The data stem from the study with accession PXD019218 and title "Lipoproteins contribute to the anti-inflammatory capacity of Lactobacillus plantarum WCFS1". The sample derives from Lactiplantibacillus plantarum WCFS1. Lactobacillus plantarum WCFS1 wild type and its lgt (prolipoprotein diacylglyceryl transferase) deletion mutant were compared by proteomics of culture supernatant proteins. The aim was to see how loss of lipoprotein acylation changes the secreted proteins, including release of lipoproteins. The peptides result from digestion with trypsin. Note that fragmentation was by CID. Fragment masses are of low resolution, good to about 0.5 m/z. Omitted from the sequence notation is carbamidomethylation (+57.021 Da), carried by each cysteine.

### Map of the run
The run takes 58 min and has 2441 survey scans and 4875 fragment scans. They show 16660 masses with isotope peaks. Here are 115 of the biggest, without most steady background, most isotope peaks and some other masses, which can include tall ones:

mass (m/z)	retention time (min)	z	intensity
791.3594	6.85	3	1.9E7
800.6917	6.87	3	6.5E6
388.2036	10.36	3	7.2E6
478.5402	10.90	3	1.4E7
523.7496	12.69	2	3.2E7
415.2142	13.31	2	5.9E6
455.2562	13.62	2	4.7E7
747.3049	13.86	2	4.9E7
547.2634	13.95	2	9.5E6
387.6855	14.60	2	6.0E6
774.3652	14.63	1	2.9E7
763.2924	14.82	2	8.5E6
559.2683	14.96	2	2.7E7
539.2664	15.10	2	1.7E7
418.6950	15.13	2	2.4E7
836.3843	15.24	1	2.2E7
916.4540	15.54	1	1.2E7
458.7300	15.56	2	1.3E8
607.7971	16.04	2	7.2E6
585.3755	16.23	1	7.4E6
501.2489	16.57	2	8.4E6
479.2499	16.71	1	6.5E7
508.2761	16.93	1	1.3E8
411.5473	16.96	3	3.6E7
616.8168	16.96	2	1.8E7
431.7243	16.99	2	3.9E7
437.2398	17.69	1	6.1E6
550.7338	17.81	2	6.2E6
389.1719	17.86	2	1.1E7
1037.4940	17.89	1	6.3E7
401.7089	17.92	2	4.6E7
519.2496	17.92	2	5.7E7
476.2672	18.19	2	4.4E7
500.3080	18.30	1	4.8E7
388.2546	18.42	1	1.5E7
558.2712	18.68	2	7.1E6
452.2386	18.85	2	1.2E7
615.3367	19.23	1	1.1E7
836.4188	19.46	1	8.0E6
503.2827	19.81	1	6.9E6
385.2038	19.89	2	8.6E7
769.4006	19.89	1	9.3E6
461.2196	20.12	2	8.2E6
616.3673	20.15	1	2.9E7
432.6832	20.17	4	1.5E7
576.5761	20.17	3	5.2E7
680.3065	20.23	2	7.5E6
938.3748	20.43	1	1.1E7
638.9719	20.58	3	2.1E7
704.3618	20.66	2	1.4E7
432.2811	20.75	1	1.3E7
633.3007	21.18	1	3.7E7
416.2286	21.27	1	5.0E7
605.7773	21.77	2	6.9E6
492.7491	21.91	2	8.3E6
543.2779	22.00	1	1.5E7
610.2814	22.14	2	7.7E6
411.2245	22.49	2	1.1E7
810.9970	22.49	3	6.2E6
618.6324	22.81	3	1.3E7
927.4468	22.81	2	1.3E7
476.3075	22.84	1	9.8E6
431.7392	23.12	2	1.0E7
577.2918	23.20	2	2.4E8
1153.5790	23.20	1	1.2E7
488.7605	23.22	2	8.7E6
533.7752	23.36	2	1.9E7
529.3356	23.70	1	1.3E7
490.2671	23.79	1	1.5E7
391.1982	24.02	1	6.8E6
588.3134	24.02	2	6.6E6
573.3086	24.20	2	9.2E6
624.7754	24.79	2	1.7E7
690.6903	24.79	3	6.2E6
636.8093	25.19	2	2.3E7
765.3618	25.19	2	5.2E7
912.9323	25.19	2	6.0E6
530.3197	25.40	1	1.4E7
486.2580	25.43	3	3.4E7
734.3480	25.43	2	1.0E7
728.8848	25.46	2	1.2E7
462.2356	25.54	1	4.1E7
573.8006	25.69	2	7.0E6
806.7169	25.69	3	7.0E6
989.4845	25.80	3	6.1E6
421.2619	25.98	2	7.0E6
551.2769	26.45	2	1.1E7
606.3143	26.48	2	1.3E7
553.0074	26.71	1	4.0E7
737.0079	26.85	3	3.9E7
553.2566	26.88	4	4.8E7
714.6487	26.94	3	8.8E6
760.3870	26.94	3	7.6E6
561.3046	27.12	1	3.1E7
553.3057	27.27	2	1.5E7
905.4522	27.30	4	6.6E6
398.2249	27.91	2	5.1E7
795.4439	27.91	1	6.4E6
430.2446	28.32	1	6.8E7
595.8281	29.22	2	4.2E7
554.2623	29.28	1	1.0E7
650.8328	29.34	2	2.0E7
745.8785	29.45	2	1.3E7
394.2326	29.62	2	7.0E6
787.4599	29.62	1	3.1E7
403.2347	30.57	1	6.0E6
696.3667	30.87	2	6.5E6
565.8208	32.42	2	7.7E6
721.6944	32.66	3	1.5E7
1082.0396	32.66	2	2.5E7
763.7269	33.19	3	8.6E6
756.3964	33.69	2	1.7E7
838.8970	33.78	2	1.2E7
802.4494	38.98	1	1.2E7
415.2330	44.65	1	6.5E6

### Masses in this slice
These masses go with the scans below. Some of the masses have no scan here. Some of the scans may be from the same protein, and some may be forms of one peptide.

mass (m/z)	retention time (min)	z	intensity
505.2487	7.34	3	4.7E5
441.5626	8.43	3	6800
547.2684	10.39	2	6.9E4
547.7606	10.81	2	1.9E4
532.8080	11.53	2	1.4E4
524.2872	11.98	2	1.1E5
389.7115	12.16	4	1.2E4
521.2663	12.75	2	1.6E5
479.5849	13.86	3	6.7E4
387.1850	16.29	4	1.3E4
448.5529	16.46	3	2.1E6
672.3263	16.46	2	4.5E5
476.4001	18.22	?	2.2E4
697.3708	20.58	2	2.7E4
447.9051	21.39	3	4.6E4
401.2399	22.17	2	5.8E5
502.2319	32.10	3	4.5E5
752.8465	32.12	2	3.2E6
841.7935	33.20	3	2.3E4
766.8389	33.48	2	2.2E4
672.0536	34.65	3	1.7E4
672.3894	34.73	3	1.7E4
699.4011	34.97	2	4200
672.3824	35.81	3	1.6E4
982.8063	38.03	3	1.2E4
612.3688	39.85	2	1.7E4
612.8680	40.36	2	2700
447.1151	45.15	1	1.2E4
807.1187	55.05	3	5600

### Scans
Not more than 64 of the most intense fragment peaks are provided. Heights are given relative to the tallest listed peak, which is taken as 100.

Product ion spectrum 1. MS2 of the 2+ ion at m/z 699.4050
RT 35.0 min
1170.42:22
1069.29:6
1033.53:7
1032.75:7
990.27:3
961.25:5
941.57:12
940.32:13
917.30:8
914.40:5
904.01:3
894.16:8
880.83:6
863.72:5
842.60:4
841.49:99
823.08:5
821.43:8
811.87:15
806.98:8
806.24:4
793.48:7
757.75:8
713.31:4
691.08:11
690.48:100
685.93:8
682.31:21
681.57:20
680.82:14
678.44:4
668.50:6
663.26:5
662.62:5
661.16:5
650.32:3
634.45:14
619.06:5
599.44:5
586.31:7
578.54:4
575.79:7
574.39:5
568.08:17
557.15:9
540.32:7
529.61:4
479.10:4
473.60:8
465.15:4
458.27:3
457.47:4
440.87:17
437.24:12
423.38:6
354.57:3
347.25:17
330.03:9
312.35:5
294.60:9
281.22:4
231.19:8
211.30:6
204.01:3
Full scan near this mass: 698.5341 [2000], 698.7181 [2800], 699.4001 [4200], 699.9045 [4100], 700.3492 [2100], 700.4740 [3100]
Labelled peaks: [(347.25, "y3"), (574.39, "y5"), (841.49, "y8"), (940.32, "y9"), (1170.42, "y11"), (557.15, "b5"), (330.03, "y3-NH3"), (440.87, "b4-NH3"), (540.32, "b5-NH3"), (806.24, "b8-H2O"), (1033.53, "b10-H2O"), (690.48, "parent-H2O^2+"), (691.08, "parent-NH3^2+"), (842.60, "y8 isotope")]
Possible sequences: {"QVTEVPGIINSLK": "99%"}
Source protein: Acyltransferase (lp_0856, F9UM68)

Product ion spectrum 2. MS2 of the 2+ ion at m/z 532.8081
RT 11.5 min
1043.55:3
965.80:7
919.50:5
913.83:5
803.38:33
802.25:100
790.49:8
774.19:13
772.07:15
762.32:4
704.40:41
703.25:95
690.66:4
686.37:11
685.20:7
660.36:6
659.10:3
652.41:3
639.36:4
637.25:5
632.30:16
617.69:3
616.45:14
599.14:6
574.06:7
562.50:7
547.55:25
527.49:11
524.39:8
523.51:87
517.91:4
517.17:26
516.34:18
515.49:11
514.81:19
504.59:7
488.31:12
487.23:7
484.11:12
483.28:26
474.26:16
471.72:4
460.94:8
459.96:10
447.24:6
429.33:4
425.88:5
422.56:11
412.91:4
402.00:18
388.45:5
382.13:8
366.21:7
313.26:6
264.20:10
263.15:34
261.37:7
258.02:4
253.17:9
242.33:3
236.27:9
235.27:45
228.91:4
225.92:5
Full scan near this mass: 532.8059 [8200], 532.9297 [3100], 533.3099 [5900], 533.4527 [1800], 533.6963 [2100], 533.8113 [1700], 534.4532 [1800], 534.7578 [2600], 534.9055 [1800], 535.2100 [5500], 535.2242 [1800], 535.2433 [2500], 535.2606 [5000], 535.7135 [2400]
Labelled peaks: [(616.45, "y5"), (703.25, "y6"), (802.25, "y7"), (402.00, "y7^2+"), (483.28, "y8^2+"), (263.15, "b2"), (790.49, "b7"), (459.96, "b8^2+"), (685.20, "y6-H2O"), (686.37, "y6-NH3"), (474.26, "y8-H2O^2+"), (660.36, "b6-NH3"), (235.27, "a2"), (762.32, "a7"), (523.51, "parent-H2O^2+"), (704.40, "y6 isotope"), (803.38, "y7 isotope")]
Possible sequences: {"VYVSNNLKK": "95%"}
Source protein: FAD:protein FMN transferase (apbE1, F9UMN9)

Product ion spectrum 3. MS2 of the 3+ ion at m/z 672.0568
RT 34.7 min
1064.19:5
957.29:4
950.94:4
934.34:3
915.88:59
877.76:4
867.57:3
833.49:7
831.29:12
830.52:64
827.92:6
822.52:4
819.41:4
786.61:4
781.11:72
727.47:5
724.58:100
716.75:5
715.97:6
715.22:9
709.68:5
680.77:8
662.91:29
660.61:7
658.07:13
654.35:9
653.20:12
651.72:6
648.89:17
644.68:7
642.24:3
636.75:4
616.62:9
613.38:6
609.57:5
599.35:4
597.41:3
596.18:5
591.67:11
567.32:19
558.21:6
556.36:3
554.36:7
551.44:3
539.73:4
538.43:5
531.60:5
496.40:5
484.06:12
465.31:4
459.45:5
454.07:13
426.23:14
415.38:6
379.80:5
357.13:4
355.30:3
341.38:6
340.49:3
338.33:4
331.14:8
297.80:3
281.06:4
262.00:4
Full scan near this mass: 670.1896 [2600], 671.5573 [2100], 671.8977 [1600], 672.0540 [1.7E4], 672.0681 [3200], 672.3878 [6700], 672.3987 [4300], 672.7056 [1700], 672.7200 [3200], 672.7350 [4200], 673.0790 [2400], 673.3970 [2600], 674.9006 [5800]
Labelled peaks: [(724.58, "y13^2+"), (781.11, "y14^2+"), (830.52, "y15^2+"), (591.67, "y16^3+"), (915.88, "y17^2+"), (355.30, "b4"), (567.32, "b6"), (426.23, "a5"), (454.07, "b9^2+ or b5")]
Possible sequences: {"ALGLVIPELNGKLQGHAQR": "90%"}
Source protein: Glyceraldehyde-3-phosphate dehydrogenase (gapB, F9UM10)

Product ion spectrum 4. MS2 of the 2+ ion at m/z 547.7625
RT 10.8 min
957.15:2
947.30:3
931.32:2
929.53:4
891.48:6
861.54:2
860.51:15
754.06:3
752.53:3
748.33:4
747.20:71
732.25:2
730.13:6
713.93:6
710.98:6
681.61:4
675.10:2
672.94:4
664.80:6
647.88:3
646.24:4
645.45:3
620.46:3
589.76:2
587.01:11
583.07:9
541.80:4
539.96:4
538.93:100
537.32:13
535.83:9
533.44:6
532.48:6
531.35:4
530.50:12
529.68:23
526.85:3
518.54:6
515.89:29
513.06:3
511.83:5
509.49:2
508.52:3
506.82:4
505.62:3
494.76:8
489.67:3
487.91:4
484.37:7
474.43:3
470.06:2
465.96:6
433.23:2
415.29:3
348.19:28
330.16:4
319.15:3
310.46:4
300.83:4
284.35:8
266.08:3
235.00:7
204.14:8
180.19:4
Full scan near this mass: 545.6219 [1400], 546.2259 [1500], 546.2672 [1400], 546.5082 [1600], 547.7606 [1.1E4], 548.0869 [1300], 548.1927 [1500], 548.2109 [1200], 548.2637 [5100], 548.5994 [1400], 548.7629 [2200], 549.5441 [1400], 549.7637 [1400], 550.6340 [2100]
Labelled peaks: [(204.14, "y2"), (319.15, "y3"), (433.23, "y4"), (646.24, "y6"), (747.20, "y7"), (860.51, "y8"), (235.00, "b2"), (348.19, "b3"), (891.48, "b8"), (415.29, "y4-H2O"), (929.53, "y9-H2O"), (330.16, "b3-H2O"), (931.32, "b9-NH3"), (538.93, "parent-H2O^2+"), (748.33, "y7 isotope"), (861.54, "y8 isotope")]
Possible sequences: {"M[Oxidation]SITVNNN[Deamidated]GK": "95%"}
Source protein: Lipoprotein, FMN-binding protein (lp_1070, F9UMN8)

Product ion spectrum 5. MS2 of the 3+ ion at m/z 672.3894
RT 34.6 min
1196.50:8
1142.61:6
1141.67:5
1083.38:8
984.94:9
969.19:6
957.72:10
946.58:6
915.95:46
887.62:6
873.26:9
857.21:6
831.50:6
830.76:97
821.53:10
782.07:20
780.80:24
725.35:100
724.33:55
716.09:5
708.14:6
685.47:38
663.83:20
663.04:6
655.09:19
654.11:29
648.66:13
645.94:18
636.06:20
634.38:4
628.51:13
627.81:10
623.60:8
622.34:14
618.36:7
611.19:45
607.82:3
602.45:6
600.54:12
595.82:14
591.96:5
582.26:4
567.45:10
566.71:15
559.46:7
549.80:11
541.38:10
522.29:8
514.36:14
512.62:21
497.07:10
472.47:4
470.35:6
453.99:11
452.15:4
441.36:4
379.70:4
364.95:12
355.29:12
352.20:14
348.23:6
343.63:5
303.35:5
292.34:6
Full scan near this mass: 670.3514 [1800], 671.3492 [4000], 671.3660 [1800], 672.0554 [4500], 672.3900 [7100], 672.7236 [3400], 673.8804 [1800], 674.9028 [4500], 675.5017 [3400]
Labelled peaks: [(303.35, "y2"), (725.35, "y13^2+"), (830.76, "y15^2+"), (887.62, "y16^2+"), (915.95, "y17^2+"), (611.19, "y17^3+"), (355.29, "b4"), (567.45, "b6"), (453.99, "b9^2+"), (724.33, "b14^2+"), (821.53, "b16^2+"), (857.21, "b17^2+")]
Possible sequences: {"ALGLVIPELN[Deamidated]GKLQGHAQR": "45%", "ALGLVIPELNGKLQGHAQR at M+1": "10%"}
A deamidated peptide is hard to tell from a heavier isotope of the unmodified one.
Source protein: Glyceraldehyde-3-phosphate dehydrogenase (gapB, F9UM10), if the peptide is right

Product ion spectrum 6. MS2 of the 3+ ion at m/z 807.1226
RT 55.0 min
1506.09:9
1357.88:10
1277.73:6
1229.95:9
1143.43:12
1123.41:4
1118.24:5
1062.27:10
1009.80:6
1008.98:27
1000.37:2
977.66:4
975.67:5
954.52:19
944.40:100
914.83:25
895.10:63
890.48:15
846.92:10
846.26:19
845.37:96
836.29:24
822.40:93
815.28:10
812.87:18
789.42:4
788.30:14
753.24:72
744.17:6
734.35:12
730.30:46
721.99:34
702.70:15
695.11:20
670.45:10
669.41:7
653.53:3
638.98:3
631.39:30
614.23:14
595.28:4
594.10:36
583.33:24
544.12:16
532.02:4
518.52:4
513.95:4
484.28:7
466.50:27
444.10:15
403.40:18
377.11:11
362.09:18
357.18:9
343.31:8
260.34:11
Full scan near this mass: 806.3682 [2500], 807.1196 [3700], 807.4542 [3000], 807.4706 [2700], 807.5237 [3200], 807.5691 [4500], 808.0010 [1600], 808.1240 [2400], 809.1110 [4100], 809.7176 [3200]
Labelled peaks: [(260.34, "y2"), (975.67, "y9"), (532.02, "y10^2+"), (638.98, "y12^2+"), (1506.09, "y14"), (753.24, "y14^2+"), (845.37, "y16^2+"), (895.10, "y17^2+"), (944.40, "y18^2+"), (1008.98, "y19^2+"), (1123.41, "y21^2+"), (403.40, "b4"), (631.39, "b6"), (730.30, "b7"), (914.83, "b9"), (1143.43, "b11"), (1357.88, "b13"), (1000.37, "y19-H2O^2+"), (670.45, "b13-H2O^2+")]
Possible sequences: {"SSDIEVVAINDLTSPALLAHLLK": "90%"}
Source protein: Glyceraldehyde-3-phosphate dehydrogenase (gapB, F9UM10)

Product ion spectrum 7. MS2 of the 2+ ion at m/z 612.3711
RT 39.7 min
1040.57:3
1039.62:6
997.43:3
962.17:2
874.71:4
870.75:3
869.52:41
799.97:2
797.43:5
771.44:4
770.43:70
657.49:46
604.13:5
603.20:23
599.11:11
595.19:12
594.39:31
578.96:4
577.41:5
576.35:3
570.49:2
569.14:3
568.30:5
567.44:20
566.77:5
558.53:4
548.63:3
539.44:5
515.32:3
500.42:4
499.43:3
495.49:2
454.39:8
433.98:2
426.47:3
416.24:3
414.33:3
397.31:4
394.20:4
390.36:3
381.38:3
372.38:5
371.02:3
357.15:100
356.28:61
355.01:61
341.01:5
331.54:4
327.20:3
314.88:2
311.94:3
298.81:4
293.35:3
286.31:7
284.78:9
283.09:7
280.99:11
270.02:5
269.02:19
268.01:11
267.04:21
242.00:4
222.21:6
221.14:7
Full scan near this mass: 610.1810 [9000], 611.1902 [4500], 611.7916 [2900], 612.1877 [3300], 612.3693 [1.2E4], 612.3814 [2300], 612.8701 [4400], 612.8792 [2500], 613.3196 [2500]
Labelled peaks: [(657.49, "y6"), (770.43, "y7"), (869.52, "y8"), (1039.62, "y10"), (454.39, "b5"), (567.44, "b6"), (414.33, "y4-NH3"), (327.20, "a4"), (539.44, "a6"), (603.20, "parent-H2O^2+"), (568.30, "b6 isotope"), (771.44, "y7 isotope"), (1040.57, "y10 isotope")]
Possible sequences: {"ALGLVIPELNGK": "90%"}
Source protein: Glyceraldehyde-3-phosphate dehydrogenase (gapB, F9UM10)

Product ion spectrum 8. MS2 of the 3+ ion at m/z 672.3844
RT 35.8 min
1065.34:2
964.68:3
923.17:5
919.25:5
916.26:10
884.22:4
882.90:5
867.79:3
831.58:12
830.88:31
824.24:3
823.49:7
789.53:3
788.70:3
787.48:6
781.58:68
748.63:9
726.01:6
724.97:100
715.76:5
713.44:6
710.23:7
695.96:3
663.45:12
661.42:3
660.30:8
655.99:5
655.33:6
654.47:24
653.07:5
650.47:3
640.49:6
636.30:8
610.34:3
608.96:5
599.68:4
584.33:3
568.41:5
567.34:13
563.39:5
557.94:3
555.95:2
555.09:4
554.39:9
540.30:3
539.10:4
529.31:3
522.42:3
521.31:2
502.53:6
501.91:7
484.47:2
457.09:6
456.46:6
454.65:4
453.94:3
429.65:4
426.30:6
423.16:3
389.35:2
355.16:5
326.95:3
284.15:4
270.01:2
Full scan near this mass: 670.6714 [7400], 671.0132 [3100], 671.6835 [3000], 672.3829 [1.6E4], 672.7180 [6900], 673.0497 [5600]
Compared with scan 3, the neutral mass is about 0.98 Da heavier. The peaks in common include scan 3's b4, b6, y14^2+, y15^2+ and y17^2+.
Labelled peaks: [(781.58, "y14^2+"), (830.88, "y15^2+"), (554.39, "y15^3+"), (916.26, "y17^2+"), (355.16, "b4"), (567.34, "b6"), (660.30, "b13^2+")]
Possible sequences: {"ALGLVIPELN[Deamidated]GKLQGHAQR": "80%"}
Source protein: Glyceraldehyde-3-phosphate dehydrogenase (gapB, F9UM10), if the peptide is right

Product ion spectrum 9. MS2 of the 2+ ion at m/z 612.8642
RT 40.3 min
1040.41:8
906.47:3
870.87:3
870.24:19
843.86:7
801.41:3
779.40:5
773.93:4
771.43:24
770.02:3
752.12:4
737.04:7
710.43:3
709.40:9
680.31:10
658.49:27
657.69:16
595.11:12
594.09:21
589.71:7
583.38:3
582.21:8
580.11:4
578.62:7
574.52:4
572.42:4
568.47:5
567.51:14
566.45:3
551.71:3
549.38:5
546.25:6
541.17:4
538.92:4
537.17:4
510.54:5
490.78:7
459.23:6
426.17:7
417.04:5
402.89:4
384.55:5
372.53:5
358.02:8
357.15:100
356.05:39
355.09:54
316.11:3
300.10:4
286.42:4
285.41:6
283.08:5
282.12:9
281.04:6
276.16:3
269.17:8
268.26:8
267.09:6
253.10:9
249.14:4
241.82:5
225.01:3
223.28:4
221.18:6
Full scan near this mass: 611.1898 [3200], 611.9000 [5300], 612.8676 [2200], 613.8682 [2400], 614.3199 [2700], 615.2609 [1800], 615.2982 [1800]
Labelled peaks: [(658.49, "y6"), (771.43, "y7"), (870.24, "y8"), (1040.41, "y10"), (355.09, "b4"), (567.51, "b6"), (906.47, "b9"), (549.38, "b6-H2O"), (426.17, "a5"), (568.47, "b6 isotope")]
Possible sequences: {"ALGLVIPELN[Deamidated]GK": "85%"}
Source protein: Glyceraldehyde-3-phosphate dehydrogenase (gapB, F9UM10)

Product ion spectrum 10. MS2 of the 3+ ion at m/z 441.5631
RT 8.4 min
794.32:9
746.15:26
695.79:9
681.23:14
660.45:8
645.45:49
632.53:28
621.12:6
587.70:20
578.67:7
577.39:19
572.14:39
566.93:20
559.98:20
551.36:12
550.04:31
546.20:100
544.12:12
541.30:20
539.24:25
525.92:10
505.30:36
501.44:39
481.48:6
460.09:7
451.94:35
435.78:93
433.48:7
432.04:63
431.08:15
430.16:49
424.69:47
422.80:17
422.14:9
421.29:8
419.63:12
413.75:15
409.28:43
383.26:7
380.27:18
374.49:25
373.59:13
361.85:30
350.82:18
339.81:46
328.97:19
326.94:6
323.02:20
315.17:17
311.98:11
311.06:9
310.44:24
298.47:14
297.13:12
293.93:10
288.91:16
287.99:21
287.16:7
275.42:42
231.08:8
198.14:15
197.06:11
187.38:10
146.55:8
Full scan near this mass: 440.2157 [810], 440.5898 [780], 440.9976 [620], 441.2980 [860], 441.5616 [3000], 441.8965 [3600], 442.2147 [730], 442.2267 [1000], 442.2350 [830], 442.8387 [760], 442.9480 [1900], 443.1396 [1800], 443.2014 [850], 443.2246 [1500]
Labelled peaks: [(432.04, "y4"), (546.20, "y5"), (645.45, "y6"), (323.02, "y6^2+"), (746.15, "y7"), (373.59, "y7^2+"), (430.16, "y8^2+"), (577.39, "b5"), (339.81, "b6^2+"), (380.27, "b7-H2O^2+"), (551.36, "b10-H2O^2+"), (435.78, "parent-H2O^3+")]
Possible sequences: {"TKM[Oxidation]SITVNNNGK": "95%"}
Source protein: Lipoprotein, FMN-binding protein (lp_1070, F9UMN8)

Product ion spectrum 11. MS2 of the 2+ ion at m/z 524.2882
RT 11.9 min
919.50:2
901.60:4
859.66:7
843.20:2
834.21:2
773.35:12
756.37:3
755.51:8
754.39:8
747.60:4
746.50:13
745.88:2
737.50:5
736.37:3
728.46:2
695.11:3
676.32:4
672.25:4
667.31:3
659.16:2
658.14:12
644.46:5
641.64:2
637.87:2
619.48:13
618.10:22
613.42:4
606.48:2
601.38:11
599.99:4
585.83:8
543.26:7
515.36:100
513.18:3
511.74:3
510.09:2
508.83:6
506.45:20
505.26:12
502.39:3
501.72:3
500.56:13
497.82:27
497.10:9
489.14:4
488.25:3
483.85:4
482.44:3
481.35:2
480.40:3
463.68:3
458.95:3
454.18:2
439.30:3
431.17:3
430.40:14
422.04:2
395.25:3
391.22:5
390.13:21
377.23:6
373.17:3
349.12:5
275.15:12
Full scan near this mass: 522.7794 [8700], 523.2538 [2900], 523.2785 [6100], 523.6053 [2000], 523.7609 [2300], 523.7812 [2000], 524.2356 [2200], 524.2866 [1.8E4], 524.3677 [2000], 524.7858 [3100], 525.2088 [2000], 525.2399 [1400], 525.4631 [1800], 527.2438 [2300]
Labelled peaks: [(275.15, "y3"), (390.13, "y4"), (505.26, "y5"), (618.10, "y6"), (746.50, "y7"), (543.26, "b5"), (658.14, "b6"), (773.35, "b7"), (373.17, "y4-NH3"), (601.38, "y6-NH3"), (728.46, "y7-H2O"), (430.40, "b4 or y8^2+"), (515.36, "parent-H2O^2+"), (391.22, "y4 isotope"), (659.16, "b6 isotope"), (747.60, "y7 isotope")]
Possible sequences: {"STIKIDN[Deamidated]GAK": "99%"}
Source protein: Lipoprotein, FMN-binding protein (lp_1070, F9UMN8)

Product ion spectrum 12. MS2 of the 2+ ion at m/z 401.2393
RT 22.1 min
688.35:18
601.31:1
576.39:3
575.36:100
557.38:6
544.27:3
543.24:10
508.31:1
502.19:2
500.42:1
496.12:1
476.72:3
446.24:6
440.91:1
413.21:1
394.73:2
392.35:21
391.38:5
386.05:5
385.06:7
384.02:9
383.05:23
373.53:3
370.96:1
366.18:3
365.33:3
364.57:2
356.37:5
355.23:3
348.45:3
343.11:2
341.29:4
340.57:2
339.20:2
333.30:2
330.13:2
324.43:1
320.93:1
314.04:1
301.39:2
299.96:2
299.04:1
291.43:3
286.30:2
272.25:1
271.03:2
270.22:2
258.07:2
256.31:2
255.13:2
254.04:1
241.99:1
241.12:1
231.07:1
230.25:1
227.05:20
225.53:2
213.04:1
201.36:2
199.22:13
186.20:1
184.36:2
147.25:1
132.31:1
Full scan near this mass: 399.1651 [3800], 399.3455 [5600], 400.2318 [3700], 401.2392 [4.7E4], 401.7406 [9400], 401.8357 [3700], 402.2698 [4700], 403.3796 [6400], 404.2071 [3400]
Labelled peaks: [(446.24, "y4"), (575.36, "y5"), (688.35, "y6"), (227.05, "b2"), (356.37, "b3"), (258.07, "y2-H2O"), (557.38, "y5-H2O"), (199.22, "a2"), (392.35, "parent-H2O^2+"), (576.39, "y5 isotope")]
Possible sequences: {"ILELGEK": "85%"}
Source protein: Glyceraldehyde-3-phosphate dehydrogenase (gapB, F9UM10)

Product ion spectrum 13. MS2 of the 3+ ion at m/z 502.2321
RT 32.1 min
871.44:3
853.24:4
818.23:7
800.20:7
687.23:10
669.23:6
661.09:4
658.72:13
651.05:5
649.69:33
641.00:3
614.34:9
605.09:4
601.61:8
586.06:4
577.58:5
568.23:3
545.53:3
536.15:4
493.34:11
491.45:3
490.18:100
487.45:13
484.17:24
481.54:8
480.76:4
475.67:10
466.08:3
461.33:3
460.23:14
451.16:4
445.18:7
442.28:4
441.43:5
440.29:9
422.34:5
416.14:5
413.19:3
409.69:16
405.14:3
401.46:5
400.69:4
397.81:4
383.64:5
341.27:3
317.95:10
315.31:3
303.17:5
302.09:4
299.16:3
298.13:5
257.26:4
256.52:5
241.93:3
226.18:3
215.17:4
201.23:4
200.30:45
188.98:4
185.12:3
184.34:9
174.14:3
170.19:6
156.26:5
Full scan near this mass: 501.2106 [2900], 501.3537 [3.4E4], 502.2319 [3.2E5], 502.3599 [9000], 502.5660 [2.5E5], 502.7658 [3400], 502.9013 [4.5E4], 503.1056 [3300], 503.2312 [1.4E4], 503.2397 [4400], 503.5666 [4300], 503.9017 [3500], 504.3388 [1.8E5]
Labelled peaks: [(303.17, "y2"), (416.14, "y3"), (487.45, "y4"), (317.95, "y5^2+"), (409.69, "y7^2+"), (460.23, "y8^2+"), (658.72, "y11^2+"), (188.98, "b2"), (687.23, "b6"), (871.44, "b8"), (614.34, "y10-H2O^2+"), (649.69, "y11-H2O^2+")]
Possible sequences: {"STAYYTPSFAIHM[Oxidation]": "98%"}
Source protein: Extracellular protein,gamma-D-glutamate-meso-diaminopimelate muropeptidase (lp_3421, F9UUA0)

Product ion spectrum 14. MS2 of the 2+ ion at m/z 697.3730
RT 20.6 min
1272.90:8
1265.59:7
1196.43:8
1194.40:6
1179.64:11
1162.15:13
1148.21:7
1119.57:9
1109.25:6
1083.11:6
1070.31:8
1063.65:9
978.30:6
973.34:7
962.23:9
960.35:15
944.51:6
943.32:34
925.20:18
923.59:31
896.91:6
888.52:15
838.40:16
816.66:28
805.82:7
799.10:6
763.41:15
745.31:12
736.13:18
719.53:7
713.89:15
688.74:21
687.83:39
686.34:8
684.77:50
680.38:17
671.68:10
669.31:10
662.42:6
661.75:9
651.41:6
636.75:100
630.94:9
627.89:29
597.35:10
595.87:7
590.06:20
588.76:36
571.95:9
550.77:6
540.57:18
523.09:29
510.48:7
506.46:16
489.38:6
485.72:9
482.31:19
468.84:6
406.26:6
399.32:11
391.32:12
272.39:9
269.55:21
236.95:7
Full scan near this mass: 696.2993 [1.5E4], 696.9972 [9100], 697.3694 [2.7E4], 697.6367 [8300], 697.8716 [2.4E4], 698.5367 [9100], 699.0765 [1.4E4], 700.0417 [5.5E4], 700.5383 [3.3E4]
Labelled peaks: none made
Possible sequences: unidentified

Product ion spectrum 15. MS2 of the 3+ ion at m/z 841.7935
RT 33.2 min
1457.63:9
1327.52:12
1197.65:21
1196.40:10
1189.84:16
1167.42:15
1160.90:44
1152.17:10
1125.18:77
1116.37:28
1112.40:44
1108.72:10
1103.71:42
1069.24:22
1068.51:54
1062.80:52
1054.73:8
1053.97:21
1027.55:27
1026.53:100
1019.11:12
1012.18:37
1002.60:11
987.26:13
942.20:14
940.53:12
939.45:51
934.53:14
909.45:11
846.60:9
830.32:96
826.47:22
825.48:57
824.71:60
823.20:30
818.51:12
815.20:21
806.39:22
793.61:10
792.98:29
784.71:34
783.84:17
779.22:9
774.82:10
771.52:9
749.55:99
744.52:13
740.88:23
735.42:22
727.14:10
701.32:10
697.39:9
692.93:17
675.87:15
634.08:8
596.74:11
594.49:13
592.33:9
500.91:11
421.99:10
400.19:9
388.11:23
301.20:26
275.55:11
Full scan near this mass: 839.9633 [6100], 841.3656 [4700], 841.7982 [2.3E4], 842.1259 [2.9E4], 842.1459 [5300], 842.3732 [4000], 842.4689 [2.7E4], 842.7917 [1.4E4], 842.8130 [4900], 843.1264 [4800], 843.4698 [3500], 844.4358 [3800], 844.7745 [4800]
Labelled peaks: [(388.11, "y4"), (939.45, "y9"), (1026.53, "y10"), (1019.11, "y20^2+"), (1062.80, "y21^2+"), (1112.40, "y22^2+"), (301.20, "b2"), (400.19, "b3"), (701.32, "b6"), (1327.52, "b12"), (692.93, "b13^2+"), (749.55, "b14^2+"), (792.98, "b15^2+"), (1012.18, "b19^2+"), (1068.51, "b20^2+"), (1125.18, "b21^2+"), (1160.90, "b22^2+"), (783.84, "b15-H2O^2+"), (1196.40, "y12 or b11-NH3"), (940.53, "y9 isotope"), (1027.55, "y10 isotope")]
Possible sequences: {"YHVSVDKIAEANGLSNPNLIIAGK": "99%"}
Source protein: Extracellular protein,gamma-D-glutamate-meso-diaminopimelate muropeptidase (lp_3421, F9UUA0)

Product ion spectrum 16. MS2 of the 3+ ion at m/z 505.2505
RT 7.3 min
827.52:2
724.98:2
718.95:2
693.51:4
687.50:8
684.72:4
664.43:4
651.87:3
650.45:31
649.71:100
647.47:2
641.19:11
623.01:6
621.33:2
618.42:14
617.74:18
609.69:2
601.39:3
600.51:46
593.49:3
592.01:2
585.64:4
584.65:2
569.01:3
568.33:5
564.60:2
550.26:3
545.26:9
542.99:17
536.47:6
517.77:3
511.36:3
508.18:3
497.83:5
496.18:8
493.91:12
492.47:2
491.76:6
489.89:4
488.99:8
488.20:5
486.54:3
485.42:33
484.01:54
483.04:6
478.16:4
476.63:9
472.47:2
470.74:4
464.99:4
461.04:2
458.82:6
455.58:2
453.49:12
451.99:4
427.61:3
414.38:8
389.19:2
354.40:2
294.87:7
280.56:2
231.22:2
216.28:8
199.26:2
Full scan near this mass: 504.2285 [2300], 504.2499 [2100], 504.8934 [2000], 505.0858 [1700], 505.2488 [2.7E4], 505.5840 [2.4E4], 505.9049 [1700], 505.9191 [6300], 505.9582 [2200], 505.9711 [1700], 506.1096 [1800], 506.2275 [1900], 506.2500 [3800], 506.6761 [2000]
Labelled peaks: [(664.43, "y5"), (827.52, "y6"), (485.42, "y8^2+"), (542.99, "y9^2+"), (600.51, "y10^2+"), (649.71, "y11^2+"), (216.28, "b2"), (545.26, "b5"), (687.50, "b7"), (641.19, "y11-H2O^2+"), (476.63, "y12^3+ or y8-H2O^2+")]
Possible sequences: {"SKVDDAAYNKQM[Oxidation]K": "99%"}
Source protein: Lipoprotein, FMN-binding protein (lp_1070, F9UMN8)

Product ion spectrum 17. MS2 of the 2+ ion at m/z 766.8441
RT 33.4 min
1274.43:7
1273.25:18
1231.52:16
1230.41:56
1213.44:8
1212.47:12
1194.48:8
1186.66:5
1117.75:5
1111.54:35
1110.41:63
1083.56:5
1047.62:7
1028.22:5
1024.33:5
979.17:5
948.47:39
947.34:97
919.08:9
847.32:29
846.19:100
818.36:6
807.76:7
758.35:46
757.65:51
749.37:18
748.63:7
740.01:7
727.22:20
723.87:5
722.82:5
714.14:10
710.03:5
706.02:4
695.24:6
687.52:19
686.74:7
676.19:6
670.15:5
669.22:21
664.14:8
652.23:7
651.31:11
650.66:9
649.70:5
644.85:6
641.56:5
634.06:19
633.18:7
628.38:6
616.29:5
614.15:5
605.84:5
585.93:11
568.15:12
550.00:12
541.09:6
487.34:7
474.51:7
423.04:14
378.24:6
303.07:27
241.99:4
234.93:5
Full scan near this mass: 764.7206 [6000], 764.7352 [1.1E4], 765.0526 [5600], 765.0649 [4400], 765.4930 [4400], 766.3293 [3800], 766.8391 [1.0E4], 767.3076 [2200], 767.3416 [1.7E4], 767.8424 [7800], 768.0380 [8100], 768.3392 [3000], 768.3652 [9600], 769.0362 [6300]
Labelled peaks: [(303.07, "y2"), (634.06, "y5"), (749.37, "y6"), (846.19, "y7"), (947.34, "y8"), (1110.41, "y9"), (1273.25, "y10"), (423.04, "b4"), (585.93, "b5"), (1230.41, "b11"), (616.29, "y5-H2O"), (714.14, "y12-H2O^2+"), (241.99, "b3-H2O"), (568.15, "b5-H2O"), (669.22, "b6-H2O"), (1028.22, "b9-H2O"), (1212.47, "b11-H2O"), (757.65, "parent-H2O^2+"), (670.15, "b6-H2O isotope"), (847.32, "y7 isotope"), (948.47, "y8 isotope"), (1111.54, "y9 isotope"), (1213.44, "b11-H2O isotope"), (1231.52, "b11 isotope"), (1274.43, "y10 isotope")]
Possible sequences: {"STAYYTPS[Formyl]FAIHM[Oxidation]": "90%"}
Source protein: Extracellular protein,gamma-D-glutamate-meso-diaminopimelate muropeptidase (lp_3421, F9UUA0)

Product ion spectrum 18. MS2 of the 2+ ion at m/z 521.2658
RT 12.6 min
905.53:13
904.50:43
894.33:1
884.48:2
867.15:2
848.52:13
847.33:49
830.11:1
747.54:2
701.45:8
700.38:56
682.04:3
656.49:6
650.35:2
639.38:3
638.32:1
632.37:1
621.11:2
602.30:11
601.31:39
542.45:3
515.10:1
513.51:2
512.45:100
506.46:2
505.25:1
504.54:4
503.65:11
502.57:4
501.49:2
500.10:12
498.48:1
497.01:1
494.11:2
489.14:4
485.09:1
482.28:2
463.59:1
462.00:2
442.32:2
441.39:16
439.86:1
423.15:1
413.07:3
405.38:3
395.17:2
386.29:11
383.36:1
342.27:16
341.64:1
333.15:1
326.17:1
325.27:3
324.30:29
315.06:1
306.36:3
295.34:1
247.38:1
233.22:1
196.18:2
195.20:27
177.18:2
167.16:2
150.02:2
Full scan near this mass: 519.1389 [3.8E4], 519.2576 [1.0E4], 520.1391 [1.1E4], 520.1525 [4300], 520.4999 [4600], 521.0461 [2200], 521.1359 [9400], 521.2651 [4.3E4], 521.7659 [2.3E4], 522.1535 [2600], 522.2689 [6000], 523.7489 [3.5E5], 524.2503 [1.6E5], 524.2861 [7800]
Labelled peaks: [(386.29, "y4"), (500.10, "y5"), (601.31, "y6"), (700.38, "y7"), (847.33, "y8"), (904.50, "y9"), (195.20, "b2"), (342.27, "b3"), (441.39, "b4"), (542.45, "b5"), (656.49, "b6"), (324.30, "b3-H2O"), (639.38, "b6-NH3"), (167.16, "a2"), (512.45, "parent-H2O^2+"), (442.32, "b4 isotope"), (602.30, "y6 isotope"), (701.45, "y7 isotope"), (848.52, "y8 isotope"), (905.53, "y9 isotope")]
Possible sequences: {"HGFVTNPGGR": "99%"}
Source protein: Adherence protein, chitin-binding domain (lp_1697, F9UP60)

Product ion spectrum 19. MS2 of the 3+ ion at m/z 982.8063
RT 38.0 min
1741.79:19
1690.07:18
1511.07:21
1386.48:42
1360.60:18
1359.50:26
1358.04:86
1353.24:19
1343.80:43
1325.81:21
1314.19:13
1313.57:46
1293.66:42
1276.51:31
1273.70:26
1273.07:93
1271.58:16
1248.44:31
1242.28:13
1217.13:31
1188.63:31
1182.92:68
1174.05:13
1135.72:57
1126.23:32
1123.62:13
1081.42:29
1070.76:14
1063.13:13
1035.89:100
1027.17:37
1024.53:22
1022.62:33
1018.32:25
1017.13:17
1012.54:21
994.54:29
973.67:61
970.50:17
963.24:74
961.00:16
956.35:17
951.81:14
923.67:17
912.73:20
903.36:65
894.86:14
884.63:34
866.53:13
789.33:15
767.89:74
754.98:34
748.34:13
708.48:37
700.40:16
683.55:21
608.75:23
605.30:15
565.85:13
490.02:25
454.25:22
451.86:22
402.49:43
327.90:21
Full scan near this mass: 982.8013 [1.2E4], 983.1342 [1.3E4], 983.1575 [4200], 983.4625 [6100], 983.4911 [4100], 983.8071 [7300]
Labelled peaks: [(402.49, "y4"), (923.67, "y9"), (994.54, "y10"), (1123.62, "y11"), (683.55, "y13^2+"), (1022.62, "y20^2+"), (1135.72, "y22^2+"), (1271.58, "y25^2+"), (903.36, "b8"), (912.73, "b17^2+"), (1012.54, "b19^2+"), (1063.13, "b20^2+"), (1273.07, "b24^2+"), (1358.04, "b26^2+"), (1386.48, "b27^2+"), (1313.57, "b25-H2O^2+")]
Possible sequences: {"YQLGQSLLNGDYSAANQEATADAYVAGR": "90%"}
Source protein: Extracellular transglycosylase, with LysM peptidoglycan binding domain (lp_2847, F9URU9)

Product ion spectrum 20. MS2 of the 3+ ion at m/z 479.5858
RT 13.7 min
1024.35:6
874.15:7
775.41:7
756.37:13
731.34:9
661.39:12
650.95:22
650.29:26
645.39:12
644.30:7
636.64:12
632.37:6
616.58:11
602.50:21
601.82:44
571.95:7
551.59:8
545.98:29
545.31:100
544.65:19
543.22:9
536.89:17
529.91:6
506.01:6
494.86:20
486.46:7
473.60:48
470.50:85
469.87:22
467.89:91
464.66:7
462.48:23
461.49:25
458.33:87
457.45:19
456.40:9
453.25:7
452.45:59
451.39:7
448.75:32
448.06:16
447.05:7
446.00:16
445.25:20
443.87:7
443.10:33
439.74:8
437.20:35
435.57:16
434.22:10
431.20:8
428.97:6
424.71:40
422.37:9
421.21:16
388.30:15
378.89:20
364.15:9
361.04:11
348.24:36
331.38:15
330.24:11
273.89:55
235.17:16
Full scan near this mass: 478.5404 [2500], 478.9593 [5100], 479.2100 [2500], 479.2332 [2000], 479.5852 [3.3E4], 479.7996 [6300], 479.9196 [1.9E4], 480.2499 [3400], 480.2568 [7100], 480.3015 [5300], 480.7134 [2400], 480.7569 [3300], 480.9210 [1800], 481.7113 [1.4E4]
Labelled peaks: [(361.04, "y3"), (545.98, "y5"), (445.25, "y8^2+"), (494.86, "y9^2+"), (545.31, "y10^2+"), (601.82, "y11^2+"), (448.75, "b4"), (446.00, "b8^2+"), (874.15, "b8-NH3"), (437.20, "b8-H2O^2+"), (331.38, "b6^2+ or y6^2+"), (388.30, "y7^2+ or b7^2+"), (645.39, "y12^2+ or b12^2+"), (473.60, "parent-H2O^3+")]
Possible sequences: {"M[Oxidation]SITVNNN[Deamidated]GKITK": "98%"}
Source protein: Lipoprotein, FMN-binding protein (lp_1070, F9UMN8)

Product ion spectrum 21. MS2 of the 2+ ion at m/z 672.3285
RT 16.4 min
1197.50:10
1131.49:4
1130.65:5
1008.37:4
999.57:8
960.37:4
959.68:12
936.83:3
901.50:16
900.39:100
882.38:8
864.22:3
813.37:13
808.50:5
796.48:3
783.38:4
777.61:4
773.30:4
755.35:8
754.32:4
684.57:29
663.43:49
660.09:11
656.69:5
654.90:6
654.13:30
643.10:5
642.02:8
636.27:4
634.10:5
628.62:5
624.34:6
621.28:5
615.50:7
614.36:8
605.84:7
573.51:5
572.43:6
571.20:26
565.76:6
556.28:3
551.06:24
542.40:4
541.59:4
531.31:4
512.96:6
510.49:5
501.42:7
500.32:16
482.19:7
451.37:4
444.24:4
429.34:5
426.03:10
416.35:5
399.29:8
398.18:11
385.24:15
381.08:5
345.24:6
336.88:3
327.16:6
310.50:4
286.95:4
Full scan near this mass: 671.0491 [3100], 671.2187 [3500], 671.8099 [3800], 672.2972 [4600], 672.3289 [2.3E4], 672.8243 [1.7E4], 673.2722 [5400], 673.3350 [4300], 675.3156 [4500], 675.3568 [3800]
Labelled peaks: [(385.24, "y3"), (500.32, "y4"), (571.20, "y5"), (684.57, "y6"), (813.37, "y7"), (900.39, "y8"), (999.57, "y9"), (551.06, "y10^2+"), (345.24, "b4"), (444.24, "b5"), (531.31, "b6"), (660.09, "b7"), (773.30, "b8"), (1197.50, "b12"), (482.19, "y4-H2O"), (398.18, "y7-H2O^2+"), (882.38, "y8-H2O"), (327.16, "b4-H2O"), (426.03, "b5-H2O"), (755.35, "b8-H2O"), (416.35, "a5"), (663.43, "parent-H2O^2+"), (501.42, "y4 isotope"), (901.50, "y8 isotope")]
Possible sequences: {"AGDTVSEIADTHK": "99%"}
Source protein: Extracellular transglycosylase, with LysM peptidoglycan binding domain (lp_2847, F9URU9)

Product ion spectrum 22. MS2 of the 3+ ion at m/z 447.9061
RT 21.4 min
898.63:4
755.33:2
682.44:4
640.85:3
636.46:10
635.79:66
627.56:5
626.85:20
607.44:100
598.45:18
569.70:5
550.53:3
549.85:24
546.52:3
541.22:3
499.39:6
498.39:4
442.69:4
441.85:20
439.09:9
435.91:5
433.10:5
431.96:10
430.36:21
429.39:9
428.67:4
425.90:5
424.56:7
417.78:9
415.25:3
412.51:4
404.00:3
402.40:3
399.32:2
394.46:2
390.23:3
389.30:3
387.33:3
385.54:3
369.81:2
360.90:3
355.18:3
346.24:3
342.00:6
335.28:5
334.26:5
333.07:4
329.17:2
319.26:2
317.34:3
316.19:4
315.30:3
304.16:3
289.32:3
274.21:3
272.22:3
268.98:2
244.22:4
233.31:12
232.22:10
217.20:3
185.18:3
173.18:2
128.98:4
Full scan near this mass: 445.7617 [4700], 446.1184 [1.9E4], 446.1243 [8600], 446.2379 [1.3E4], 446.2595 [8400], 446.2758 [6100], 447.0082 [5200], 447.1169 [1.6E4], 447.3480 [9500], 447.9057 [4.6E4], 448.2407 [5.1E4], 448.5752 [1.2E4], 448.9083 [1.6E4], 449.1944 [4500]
Labelled peaks: [(498.39, "y4"), (682.44, "y6"), (898.63, "y8"), (499.39, "y9^2+"), (549.85, "y10^2+"), (607.44, "y11^2+"), (635.79, "y12^2+"), (244.22, "b3"), (626.85, "y12-H2O^2+"), (598.45, "b12^2+ or y11-H2O^2+")]
Possible sequences: {"AGDTVSEIALTHK": "99%"}
Source protein: Extracellular transglycosylase, with LysM peptidoglycan binding domain (lp_2845, F9URU8)

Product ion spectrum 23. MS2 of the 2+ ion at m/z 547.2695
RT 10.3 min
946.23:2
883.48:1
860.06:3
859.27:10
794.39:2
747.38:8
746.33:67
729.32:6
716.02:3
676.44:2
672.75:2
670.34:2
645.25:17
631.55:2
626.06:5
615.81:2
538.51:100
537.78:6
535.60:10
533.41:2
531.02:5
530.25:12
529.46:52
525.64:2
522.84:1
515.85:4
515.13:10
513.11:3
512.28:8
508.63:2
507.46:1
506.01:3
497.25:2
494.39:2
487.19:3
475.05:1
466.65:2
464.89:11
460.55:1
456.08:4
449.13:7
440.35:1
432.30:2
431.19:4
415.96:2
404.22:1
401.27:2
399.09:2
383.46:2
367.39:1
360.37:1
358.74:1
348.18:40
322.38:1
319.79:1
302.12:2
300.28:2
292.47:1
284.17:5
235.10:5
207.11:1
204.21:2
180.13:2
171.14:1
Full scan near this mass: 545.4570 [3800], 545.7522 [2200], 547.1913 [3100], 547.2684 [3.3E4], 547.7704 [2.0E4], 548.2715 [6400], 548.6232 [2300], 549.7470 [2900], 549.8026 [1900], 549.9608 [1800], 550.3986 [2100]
Relative to scan 4, this peptide measures about 0.99 Da lighter. Recurring here: scan 4's b2, b3 and y2.
Labelled peaks: [(204.21, "y2"), (645.25, "y6"), (746.33, "y7"), (859.27, "y8"), (235.10, "b2"), (348.18, "b3"), (449.13, "b4"), (729.32, "y7-NH3"), (464.89, "y9-H2O^2+"), (431.19, "b4-H2O"), (538.51, "parent-H2O^2+"), (747.38, "y7 isotope")]
Possible sequences: {"M[Oxidation]SITVNNNGK": "98%"}
Source protein: Lipoprotein, FMN-binding protein (lp_1070, F9UMN8)

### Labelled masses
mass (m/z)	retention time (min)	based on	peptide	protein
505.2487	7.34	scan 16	SKVDDAAYNKQM[Oxidation]K	Lipoprotein, FMN-binding protein (F9UMN8)
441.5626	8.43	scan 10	TKM[Oxidation]SITVNNNGK	Lipoprotein, FMN-binding protein (F9UMN8)
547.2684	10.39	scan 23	M[Oxidation]SITVNNNGK	Lipoprotein, FMN-binding protein (F9UMN8)
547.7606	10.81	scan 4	M[Oxidation]SITVNNN[Deamidated]GK	Lipoprotein, FMN-binding protein (F9UMN8)
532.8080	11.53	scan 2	VYVSNNLKK	apbE1
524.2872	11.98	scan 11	STIKIDN[Deamidated]GAK	Lipoprotein, FMN-binding protein (F9UMN8)
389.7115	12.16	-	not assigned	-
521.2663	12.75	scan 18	HGFVTNPGGR	Adherence protein, chitin-binding domain (F9UP60)
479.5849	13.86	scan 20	M[Oxidation]SITVNNN[Deamidated]GKITK	Lipoprotein, FMN-binding protein (F9UMN8)
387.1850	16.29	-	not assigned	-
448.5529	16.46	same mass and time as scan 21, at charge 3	AGDTVSEIADTHK	Extracellular transglycosylase, with LysM peptidoglycan binding domain (F9URU9)
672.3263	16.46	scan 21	AGDTVSEIADTHK	Extracellular transglycosylase, with LysM peptidoglycan binding domain (F9URU9)
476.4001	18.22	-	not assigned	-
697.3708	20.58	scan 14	not assigned	-
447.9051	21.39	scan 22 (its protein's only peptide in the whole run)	AGDTVSEIALTHK	Extracellular transglycosylase, with LysM peptidoglycan binding domain (F9URU8) (rests on one peptide)
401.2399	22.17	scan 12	ILELGEK	gapB
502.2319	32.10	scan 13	STAYYTPSFAIHM[Oxidation]	Extracellular protein,gamma-D-glutamate-meso-diaminopimelate muropeptidase (F9UUA0)
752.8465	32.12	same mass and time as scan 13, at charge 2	STAYYTPSFAIHM[Oxidation]	Extracellular protein,gamma-D-glutamate-meso-diaminopimelate muropeptidase (F9UUA0)
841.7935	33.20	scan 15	YHVSVDKIAEANGLSNPNLIIAGK	Extracellular protein,gamma-D-glutamate-meso-diaminopimelate muropeptidase (F9UUA0)
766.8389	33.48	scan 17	STAYYTPS[Formyl]FAIHM[Oxidation]	Extracellular protein,gamma-D-glutamate-meso-diaminopimelate muropeptidase (F9UUA0)
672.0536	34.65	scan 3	ALGLVIPELNGKLQGHAQR	gapB
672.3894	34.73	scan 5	ALGLVIPELN[Deamidated]GKLQGHAQR (only a guess)	gapB, if the peptide is right
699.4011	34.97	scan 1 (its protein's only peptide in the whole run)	QVTEVPGIINSLK	Acyltransferase (F9UM68) (rests on one peptide)
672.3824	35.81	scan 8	ALGLVIPELN[Deamidated]GKLQGHAQR (uncertain)	gapB, if the peptide is right
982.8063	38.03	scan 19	YQLGQSLLNGDYSAANQEATADAYVAGR	Extracellular transglycosylase, with LysM peptidoglycan binding domain (F9URU9)
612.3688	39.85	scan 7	ALGLVIPELNGK	gapB
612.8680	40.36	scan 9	ALGLVIPELN[Deamidated]GK	gapB
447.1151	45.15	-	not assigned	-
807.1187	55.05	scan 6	SSDIEVVAINDLTSPALLAHLLK	gapB

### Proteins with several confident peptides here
- Scans 3, 6, 7, 9 and 12: 4 peptides of Glyceraldehyde-3-phosphate dehydrogenase (gapB, F9UM10). These scans cover residues 21-50 and 221-239 of its 340 residues. Scans 5 and 8 may belong here too.
- Scans 4, 10, 11, 16, 20 and 23: 5 peptides of Lipoprotein, FMN-binding protein (lp_1070, F9UMN8). These scans cover residues 77-91, 175-184 and 228-240 of its 308 residues.
- Scans 13, 15 and 17: 2 peptides of Extracellular protein,gamma-D-glutamate-meso-diaminopimelate muropeptidase (lp_3421, F9UUA0). These scans cover residues 61-84 and 358-370 of its 370 residues.
- Scans 19 and 21: 2 peptides of Extracellular transglycosylase, with LysM peptidoglycan binding domain (lp_2847, F9URU9). These scans cover residues 33-45 and 310-337 of its 354 residues.